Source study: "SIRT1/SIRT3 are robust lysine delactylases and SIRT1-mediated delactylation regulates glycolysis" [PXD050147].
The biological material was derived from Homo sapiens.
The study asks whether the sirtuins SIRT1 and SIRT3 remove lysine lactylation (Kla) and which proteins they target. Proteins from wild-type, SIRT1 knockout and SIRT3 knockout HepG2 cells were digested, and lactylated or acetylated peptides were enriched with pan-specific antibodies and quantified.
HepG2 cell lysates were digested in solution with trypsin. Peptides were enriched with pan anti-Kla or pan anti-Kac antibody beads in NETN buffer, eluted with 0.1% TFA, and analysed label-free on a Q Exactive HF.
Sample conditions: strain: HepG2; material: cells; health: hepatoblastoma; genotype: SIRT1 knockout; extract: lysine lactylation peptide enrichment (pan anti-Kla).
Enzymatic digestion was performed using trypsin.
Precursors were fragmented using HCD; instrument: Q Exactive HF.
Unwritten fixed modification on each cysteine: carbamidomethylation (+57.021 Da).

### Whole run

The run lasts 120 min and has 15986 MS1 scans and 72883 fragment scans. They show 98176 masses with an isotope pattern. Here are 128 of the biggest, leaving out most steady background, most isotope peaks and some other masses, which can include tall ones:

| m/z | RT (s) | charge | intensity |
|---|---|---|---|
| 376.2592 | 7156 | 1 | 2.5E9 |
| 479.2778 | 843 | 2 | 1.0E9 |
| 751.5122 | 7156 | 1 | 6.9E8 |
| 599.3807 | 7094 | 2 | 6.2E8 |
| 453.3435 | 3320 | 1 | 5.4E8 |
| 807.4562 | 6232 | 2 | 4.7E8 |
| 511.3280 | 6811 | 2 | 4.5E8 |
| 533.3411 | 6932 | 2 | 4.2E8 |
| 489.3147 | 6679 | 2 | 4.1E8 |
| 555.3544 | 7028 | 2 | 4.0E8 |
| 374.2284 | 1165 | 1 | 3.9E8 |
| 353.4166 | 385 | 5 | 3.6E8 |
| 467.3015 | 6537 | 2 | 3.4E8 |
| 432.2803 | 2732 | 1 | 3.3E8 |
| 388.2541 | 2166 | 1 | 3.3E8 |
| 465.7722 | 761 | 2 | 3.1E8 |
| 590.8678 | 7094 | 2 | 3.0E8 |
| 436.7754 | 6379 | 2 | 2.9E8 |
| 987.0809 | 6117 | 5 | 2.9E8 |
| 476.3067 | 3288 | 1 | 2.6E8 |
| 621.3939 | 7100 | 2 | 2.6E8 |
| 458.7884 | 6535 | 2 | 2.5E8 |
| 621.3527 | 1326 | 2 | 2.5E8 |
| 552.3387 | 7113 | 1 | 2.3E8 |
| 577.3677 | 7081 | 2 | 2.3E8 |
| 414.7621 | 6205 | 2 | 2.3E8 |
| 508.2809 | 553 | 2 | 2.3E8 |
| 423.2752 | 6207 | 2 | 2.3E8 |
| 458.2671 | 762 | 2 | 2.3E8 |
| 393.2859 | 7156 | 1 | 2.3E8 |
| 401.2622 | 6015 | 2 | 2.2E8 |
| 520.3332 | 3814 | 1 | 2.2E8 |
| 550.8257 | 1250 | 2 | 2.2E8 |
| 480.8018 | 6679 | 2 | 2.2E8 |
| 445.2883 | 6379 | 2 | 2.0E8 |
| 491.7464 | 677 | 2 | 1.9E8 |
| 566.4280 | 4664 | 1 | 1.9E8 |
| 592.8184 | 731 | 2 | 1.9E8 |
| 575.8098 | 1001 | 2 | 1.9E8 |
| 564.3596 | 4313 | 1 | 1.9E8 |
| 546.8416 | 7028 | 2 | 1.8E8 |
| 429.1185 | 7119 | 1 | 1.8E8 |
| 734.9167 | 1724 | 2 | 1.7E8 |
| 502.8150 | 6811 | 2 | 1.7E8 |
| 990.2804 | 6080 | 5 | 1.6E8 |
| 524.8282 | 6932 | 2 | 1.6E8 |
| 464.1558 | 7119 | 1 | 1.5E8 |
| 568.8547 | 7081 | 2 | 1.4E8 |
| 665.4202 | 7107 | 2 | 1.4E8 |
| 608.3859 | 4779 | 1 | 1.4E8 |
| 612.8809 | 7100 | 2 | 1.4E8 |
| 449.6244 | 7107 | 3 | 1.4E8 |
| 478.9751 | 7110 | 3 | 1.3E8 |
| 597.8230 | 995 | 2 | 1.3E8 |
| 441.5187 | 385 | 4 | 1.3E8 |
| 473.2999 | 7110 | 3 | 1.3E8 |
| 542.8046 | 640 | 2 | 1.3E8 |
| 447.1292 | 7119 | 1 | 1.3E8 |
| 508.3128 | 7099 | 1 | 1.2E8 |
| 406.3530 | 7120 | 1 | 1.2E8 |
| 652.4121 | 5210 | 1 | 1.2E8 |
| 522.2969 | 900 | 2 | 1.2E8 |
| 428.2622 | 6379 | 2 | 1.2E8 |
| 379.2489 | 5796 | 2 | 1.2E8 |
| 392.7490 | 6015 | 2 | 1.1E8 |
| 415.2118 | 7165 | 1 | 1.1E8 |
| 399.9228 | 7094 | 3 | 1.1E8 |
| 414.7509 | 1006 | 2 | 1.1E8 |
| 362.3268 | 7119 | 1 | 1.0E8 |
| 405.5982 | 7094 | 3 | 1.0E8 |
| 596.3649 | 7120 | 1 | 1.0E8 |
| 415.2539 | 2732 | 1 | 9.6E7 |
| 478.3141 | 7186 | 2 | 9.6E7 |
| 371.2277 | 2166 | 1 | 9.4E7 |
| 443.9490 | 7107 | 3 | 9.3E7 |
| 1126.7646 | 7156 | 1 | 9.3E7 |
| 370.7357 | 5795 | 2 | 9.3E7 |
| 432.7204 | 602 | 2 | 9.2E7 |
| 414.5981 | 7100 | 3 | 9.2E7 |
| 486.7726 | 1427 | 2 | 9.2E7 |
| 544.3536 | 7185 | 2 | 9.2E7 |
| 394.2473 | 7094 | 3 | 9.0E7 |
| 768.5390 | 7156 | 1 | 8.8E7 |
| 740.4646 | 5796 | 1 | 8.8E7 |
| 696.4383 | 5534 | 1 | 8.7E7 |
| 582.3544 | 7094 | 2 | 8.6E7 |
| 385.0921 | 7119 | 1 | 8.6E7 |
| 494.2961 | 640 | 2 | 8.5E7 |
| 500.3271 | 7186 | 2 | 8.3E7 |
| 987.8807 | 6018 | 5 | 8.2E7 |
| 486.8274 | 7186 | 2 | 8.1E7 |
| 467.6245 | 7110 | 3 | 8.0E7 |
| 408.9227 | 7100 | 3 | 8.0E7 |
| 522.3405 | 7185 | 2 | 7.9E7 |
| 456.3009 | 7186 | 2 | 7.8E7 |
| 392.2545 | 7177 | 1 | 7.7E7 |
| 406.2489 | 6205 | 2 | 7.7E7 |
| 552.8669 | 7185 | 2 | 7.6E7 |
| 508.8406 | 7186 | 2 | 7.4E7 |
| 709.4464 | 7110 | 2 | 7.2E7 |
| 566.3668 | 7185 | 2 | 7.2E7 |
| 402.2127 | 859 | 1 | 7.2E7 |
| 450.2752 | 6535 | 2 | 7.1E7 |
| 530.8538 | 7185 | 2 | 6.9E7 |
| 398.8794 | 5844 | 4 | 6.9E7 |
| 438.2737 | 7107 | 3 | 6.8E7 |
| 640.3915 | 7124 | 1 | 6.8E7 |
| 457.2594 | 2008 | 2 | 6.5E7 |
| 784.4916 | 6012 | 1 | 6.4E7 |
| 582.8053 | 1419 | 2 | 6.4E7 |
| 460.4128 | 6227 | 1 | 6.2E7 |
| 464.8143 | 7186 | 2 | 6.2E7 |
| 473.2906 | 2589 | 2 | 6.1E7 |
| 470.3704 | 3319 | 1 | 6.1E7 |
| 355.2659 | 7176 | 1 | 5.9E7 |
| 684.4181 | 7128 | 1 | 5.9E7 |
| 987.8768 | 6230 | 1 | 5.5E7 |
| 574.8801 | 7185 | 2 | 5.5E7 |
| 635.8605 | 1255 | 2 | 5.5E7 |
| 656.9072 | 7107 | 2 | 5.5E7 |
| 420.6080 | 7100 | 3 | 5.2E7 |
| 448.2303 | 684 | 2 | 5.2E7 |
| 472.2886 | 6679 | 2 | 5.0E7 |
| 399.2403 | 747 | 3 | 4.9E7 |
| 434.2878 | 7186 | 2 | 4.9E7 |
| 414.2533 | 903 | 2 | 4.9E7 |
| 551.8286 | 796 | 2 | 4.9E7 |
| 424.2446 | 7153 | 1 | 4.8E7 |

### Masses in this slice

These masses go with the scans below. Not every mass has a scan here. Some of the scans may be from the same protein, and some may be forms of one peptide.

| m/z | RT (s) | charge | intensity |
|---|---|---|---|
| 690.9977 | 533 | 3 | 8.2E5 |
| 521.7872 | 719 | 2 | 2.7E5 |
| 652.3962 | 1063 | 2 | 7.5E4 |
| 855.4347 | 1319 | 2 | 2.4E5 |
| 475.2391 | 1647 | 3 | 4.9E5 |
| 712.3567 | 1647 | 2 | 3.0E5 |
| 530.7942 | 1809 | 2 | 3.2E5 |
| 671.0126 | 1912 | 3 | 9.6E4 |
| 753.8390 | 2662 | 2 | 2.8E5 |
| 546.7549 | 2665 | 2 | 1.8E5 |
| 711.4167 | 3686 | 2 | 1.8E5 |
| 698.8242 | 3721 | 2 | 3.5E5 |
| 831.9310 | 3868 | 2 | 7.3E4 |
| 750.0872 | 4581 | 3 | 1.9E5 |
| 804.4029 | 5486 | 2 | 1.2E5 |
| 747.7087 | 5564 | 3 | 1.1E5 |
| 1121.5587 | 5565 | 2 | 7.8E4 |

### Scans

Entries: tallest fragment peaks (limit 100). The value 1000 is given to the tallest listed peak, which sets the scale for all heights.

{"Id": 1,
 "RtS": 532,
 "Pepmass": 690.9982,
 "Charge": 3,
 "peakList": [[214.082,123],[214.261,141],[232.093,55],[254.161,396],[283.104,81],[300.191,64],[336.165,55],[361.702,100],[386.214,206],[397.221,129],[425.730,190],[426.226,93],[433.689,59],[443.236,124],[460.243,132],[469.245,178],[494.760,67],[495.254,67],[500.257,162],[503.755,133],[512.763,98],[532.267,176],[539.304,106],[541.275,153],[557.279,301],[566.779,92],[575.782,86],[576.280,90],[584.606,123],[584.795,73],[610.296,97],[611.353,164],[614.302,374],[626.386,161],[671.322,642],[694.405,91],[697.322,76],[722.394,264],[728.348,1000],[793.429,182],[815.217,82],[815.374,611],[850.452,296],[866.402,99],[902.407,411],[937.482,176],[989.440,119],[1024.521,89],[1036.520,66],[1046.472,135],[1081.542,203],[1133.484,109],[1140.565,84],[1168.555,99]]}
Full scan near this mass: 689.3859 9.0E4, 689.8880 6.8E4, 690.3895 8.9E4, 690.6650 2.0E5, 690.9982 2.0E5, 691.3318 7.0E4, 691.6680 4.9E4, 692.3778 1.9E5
Fragment ions:
386.214 → y4
443.236 → y5
500.257 → y6
557.279 → y7
614.302 → y8
671.322 → y9
336.165 → y9++
728.348 → y10
815.374 → y11
902.407 → y12
989.440 → y13
1046.472 → y14
1133.484 → y15
254.161 → b2
722.394 → b7
361.702 → b7++
793.429 → b8
397.221 → b8++
850.452 → b9
425.730 → b9++
937.482 → b10
469.245 → b10++
1024.521 → b11
512.763 → b11++
1081.542 → b12
541.275 → b12++
1168.555 → b13
584.795 → b13++
460.243 → b10-H2O++
503.755 → b11-H2O++
532.267 → b12-H2O++
575.782 → b13-H2O++
576.280 → b13-NH3++
214.082 → int. GSS-H2O
232.093 → int. GSS
Leading candidate: RPGPGGK[Lactyl]AGSSGSSSGGGGGGPGGR at M+1, 90%

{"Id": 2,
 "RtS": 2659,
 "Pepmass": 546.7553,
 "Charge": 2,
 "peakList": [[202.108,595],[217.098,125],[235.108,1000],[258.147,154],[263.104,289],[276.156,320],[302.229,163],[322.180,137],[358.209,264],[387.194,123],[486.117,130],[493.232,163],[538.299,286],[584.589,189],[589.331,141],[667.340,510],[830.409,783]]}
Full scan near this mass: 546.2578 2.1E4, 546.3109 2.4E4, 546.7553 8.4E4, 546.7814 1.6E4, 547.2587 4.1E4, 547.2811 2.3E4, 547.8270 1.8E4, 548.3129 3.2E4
Fragment ions:
538.299 → y3
667.340 → y4
830.409 → y5
263.104 → b2
235.108 → a2
493.232 → int. YEK[Lactyl]
Leading candidate: DFYEK[Lactyl]YR, 90%

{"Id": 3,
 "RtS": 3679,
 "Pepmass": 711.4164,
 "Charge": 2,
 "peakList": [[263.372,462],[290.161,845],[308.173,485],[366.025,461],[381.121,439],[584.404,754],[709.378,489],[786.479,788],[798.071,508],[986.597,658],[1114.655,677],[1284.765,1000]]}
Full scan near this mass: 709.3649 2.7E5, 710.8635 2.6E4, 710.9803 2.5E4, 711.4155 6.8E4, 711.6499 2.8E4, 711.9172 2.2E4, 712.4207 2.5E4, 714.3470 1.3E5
Fragment ions:
786.479 → y7
986.597 → y9
1114.655 → y10
1284.765 → y12
308.173 → b3
290.161 → b3-H2O
Leading candidate: HGLQSLGK[Lactyl]VAIAR, 40%; or anything else, 60%

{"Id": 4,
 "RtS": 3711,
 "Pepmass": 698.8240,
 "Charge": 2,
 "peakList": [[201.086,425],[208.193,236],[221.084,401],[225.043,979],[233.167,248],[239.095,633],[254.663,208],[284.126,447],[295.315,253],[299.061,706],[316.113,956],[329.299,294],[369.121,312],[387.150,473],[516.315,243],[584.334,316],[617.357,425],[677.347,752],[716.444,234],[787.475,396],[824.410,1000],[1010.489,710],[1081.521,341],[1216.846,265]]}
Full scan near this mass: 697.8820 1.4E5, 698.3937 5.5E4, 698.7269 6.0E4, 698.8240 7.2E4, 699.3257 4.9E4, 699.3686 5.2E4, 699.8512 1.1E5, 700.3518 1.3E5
Fragment ions:
677.347 → y5
824.410 → y6
1010.489 → y7
1081.521 → y8
316.113 → b3
387.150 → b4
Leading candidate: DAEAWFNEK[Lactyl]SK, 35%; or anything else, 65%

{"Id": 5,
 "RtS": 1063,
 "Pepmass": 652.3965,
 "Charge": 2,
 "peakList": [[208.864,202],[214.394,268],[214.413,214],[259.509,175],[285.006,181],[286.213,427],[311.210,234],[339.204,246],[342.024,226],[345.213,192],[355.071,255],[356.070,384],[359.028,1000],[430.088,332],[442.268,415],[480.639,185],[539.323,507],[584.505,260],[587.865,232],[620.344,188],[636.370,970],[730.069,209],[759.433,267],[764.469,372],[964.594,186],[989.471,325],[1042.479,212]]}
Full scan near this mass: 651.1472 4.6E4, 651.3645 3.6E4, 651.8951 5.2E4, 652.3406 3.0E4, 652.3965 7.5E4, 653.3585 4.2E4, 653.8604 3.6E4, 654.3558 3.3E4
Fragment ions:
345.213 → y3
442.268 → y4
636.370 → y6
964.594 → y8
587.865 → y10++
339.204 → b4
539.323 → b5
764.469 → b7
311.210 → a4
Leading candidate: AGPIK[Lactyl]KPPPPTK at M+1, 75%; or anything else, 25%

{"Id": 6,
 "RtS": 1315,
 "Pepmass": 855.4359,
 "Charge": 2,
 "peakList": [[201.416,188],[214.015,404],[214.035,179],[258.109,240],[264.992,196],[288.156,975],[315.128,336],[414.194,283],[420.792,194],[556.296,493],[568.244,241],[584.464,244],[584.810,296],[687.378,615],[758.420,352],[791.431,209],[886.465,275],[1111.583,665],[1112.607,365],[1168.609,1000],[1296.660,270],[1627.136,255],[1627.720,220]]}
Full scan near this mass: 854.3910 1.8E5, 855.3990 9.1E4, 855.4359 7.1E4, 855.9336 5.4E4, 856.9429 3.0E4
Fragment ions:
687.378 → y6
758.420 → y7
886.465 → y8
1111.583 → y11
556.296 → y11++
1168.609 → y12
584.810 → y12++
1296.660 → y14
414.194 → b5
Leading candidate: GEVGAGAGPGAQAGPSAK[Lactyl]R, 40%; or anything else, 60%

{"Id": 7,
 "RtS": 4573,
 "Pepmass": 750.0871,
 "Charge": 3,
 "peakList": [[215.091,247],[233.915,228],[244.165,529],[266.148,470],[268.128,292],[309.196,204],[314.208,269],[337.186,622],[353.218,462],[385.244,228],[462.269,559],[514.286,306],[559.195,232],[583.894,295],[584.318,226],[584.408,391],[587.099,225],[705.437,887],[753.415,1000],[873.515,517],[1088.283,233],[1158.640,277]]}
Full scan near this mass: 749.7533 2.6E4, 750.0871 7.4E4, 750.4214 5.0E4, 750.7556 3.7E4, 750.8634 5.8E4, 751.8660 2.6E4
Fragment ions:
244.165 → y2
353.218 → y7++
873.515 → y9
314.208 → b2
385.244 → b3
514.286 → b4
753.415 → b7
266.148 → int. APP
337.186 → int. PAAP
462.269 → int. PPPAV
Leading candidate: LK[Lactyl]AEPAAPPAAPSTPAPPPAVPK at M+1, 40%; or anything else, 60%

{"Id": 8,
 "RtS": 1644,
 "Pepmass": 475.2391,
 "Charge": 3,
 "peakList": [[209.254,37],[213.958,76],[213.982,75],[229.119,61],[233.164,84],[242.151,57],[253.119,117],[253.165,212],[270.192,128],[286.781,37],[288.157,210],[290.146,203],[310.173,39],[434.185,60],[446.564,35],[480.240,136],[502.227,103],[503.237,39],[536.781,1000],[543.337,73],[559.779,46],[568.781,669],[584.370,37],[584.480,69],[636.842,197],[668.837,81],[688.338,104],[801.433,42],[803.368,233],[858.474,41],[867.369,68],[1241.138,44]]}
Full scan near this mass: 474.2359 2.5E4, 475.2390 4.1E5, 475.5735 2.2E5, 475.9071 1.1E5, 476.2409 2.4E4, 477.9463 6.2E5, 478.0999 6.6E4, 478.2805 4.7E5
Fragment ions:
290.146 → y2
867.369 → y7
434.185 → y7++
568.781 → y9++
668.837 → y10++
288.157 → b2
858.474 → b7
502.227 → y4-CH4SO
803.368 → y7-CH4SO
503.237 → y8-H2O++
536.781 → y9-CH4SO++
559.779 → y9-H2O++
636.842 → y10-CH4SO++
Leading candidate: SK[Lactyl]LRPGFM[Oxidation]EDR, 90%

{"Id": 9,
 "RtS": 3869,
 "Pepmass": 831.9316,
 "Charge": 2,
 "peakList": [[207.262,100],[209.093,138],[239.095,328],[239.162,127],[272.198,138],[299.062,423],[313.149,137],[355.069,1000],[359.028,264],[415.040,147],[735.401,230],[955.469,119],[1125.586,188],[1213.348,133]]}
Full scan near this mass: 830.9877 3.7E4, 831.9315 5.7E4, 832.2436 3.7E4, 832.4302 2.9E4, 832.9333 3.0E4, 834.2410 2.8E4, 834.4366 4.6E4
Fragment ions:
735.401 → y5
955.469 → y7
1125.586 → y9
209.093 → b2-NH3
Leading candidate: QPPSQGLGYPK[Lactyl]YQK, 35%; or anything else, 65%

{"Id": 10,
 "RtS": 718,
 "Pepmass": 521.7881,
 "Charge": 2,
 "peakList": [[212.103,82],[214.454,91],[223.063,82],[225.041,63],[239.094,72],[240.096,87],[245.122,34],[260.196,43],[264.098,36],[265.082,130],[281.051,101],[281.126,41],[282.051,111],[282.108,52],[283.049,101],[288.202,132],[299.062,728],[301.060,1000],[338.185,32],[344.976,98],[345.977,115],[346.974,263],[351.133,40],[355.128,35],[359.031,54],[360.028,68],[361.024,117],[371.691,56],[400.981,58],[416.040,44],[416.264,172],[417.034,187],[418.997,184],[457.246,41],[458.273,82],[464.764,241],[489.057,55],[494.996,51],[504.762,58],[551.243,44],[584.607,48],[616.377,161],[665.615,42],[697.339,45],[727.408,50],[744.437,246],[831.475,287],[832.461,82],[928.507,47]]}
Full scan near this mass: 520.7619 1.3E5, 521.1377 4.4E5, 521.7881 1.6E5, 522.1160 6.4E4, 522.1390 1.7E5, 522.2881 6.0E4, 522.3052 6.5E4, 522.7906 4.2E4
Fragment ions:
288.202 → y2
416.264 → y3
616.377 → y4
744.437 → y5
831.475 → y6
464.764 → y7++
212.103 → b2
727.408 → y5-NH3
281.126 → b3-H2O
282.108 → b3-NH3
Leading candidate: NPSQK[Lactyl]QLR, 90%

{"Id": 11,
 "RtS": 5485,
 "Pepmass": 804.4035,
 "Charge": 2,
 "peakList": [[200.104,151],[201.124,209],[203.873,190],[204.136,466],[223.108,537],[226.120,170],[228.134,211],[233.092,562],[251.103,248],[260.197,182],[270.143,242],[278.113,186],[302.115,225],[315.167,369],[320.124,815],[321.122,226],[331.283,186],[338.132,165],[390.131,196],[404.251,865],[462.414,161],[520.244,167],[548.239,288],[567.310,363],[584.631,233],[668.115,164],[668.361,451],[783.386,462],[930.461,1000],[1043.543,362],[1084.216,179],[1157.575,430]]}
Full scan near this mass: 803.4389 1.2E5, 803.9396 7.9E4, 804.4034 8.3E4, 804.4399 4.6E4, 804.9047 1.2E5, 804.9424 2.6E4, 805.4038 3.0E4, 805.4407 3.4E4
Fragment ions:
204.136 → y2
404.251 → y3
567.310 → y4
668.361 → y5
783.386 → y6
930.461 → y7
1043.543 → y8
1157.575 → y9
251.103 → b2
338.132 → b3
233.092 → b2-H2O
320.124 → b3-H2O
548.239 → b5-NH3
223.108 → a2
201.124 → int. SL
228.134 → int. LN
315.167 → int. SLN
Leading candidate: YSSLNLFDTYK[Lactyl]GK, 75%; or anything else, 25%

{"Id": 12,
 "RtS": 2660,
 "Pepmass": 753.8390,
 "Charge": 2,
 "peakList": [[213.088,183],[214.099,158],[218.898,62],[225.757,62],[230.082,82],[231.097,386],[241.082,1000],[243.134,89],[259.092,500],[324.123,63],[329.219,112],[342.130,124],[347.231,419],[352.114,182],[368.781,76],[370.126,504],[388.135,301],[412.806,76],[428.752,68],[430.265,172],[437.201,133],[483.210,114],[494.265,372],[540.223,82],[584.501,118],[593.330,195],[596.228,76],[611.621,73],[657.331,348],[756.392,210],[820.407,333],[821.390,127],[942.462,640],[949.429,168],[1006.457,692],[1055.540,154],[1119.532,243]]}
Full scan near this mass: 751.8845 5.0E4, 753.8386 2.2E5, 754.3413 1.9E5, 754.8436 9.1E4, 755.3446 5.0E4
Fragment ions:
347.231 → y2
494.265 → y3
657.331 → y4
820.407 → y5
949.429 → y6
1006.457 → y7
1119.532 → y8
259.092 → b2
388.135 → b3
329.219 → y2-H2O
430.265 → y3-CH4SO
593.330 → y4-CH4SO
756.392 → y5-CH4SO
942.462 → y7-CH4SO
1055.540 → y8-CH4SO
241.082 → b2-H2O
370.126 → b3-H2O
483.210 → b4-H2O
540.223 → b5-H2O
231.097 → a2
243.134 → int. EL
Leading candidate: EEELGEYYM[Oxidation]K[Lactyl]K, 90%

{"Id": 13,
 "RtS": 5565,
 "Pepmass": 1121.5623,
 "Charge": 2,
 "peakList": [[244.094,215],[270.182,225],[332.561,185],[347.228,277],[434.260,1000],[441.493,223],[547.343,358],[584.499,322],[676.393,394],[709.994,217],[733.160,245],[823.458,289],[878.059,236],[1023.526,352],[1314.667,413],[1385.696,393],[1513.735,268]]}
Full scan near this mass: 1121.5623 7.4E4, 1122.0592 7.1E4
Fragment ions:
347.228 → y2
434.260 → y3
547.343 → y4
676.393 → y5
823.458 → y6
1023.526 → y8
1314.667 → y10
1385.696 → y11
1513.735 → y12
270.182 → b3
244.094 → int. DQ
Leading candidate: GIVDQSQQAYQEAFEISK[Lactyl]K at M+1, 75%; or anything else, 25%

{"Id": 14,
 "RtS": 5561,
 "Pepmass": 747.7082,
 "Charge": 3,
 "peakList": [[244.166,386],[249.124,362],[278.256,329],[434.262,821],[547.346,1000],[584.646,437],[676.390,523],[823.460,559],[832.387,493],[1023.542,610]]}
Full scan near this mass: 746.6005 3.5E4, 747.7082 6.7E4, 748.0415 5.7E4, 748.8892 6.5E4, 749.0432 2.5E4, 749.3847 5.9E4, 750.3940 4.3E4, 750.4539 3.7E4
Fragment ions:
434.262 → y3
547.346 → y4
676.390 → y5
823.460 → y6
1023.542 → y8
Leading candidate: GIVDQSQQAYQEAFEISK[Lactyl]K, 35%; or anything else, 65%

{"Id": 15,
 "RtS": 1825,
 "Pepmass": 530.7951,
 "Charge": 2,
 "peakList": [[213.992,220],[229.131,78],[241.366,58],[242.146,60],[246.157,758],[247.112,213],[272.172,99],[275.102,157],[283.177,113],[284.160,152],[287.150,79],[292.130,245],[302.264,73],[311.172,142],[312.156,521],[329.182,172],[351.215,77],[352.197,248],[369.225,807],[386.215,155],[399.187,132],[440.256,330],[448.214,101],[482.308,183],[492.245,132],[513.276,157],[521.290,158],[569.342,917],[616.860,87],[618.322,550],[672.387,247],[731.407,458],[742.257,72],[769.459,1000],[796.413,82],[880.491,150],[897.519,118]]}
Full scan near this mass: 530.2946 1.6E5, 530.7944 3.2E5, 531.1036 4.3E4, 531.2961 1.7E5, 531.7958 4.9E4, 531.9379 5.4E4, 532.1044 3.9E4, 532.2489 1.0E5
Fragment ions:
272.172 → y2
369.225 → y3
482.308 → y4
569.342 → y5
769.459 → y6
897.519 → y7
292.130 → b2
492.245 → b3
351.215 → y3-H2O
352.197 → y3-NH3
880.491 → y7-NH3
440.256 → y7-H2O++
275.102 → b2-NH3
329.182 → int. QK[Lactyl]
Leading candidate: YQK[Lactyl]SLPPR, 75%; or anything else, 25%

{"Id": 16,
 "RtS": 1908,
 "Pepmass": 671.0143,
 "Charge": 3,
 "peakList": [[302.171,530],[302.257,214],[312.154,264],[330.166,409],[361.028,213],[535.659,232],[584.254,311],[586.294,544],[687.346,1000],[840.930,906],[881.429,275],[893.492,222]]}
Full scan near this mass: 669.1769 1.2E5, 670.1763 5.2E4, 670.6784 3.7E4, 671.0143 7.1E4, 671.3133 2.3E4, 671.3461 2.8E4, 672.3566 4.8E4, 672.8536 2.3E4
Fragment ions:
586.294 → y6
687.346 → y7
840.930 → y16++
330.166 → b2
312.154 → b2-H2O
881.429 → b16-NH3++
302.171 → a2
Leading candidate: K[Lactyl]EPPKEETAQLTGPEAGR at M+1, 40%; or anything else, 60%

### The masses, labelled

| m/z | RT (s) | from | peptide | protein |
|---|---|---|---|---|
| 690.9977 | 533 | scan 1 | RPGPGGK[Lactyl]AGSSGSSSGGGGGGPGGR at M+1 | PRRC2A |
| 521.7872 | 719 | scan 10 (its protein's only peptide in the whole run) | NPSQK[Lactyl]QLR | TRIM38 (rests on one peptide) |
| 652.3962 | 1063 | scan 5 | AGPIK[Lactyl]KPPPPTK at M+1 (uncertain) | PRRC2A, if the peptide is right |
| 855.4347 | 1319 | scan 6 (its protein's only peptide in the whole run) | GEVGAGAGPGAQAGPSAK[Lactyl]R (only a guess) | USP19, if the peptide is right (rests on one peptide) |
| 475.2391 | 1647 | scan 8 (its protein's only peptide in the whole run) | SK[Lactyl]LRPGFM[Oxidation]EDR | ZNF326 (rests on one peptide) |
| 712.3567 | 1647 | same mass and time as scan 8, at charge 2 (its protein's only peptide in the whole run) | SK[Lactyl]LRPGFM[Oxidation]EDR | ZNF326 (rests on one peptide) |
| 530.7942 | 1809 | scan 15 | YQK[Lactyl]SLPPR (uncertain) | PRRC2A (or a close relative), if the peptide is right |
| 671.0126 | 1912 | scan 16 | K[Lactyl]EPPKEETAQLTGPEAGR at M+1 (only a guess) | PRRC2A, if the peptide is right |
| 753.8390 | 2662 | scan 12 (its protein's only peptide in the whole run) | EEELGEYYM[Oxidation]K[Lactyl]K | SUPT5H (rests on one peptide) |
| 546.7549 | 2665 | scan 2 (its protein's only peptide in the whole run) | DFYEK[Lactyl]YR | ARB2A (rests on one peptide) |
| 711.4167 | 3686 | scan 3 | HGLQSLGK[Lactyl]VAIAR (only a guess) | PRRC2A, if the peptide is right |
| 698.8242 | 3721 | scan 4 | DAEAWFNEK[Lactyl]SK (only a guess) | KRT10 (or a close relative), a contaminant, if the peptide is right |
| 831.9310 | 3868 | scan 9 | QPPSQGLGYPK[Lactyl]YQK (only a guess) | PRRC2A, if the peptide is right |
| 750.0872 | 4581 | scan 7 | LK[Lactyl]AEPAAPPAAPSTPAPPPAVPK at M+1 (only a guess) | PRRC2A, if the peptide is right |
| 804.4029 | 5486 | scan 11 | YSSLNLFDTYK[Lactyl]GK (uncertain) | PRRC2A, if the peptide is right |
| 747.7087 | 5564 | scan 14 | GIVDQSQQAYQEAFEISK[Lactyl]K (only a guess) | YWHAZ, if the peptide is right |
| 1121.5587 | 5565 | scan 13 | GIVDQSQQAYQEAFEISK[Lactyl]K at M+1 (uncertain) | YWHAZ, if the peptide is right |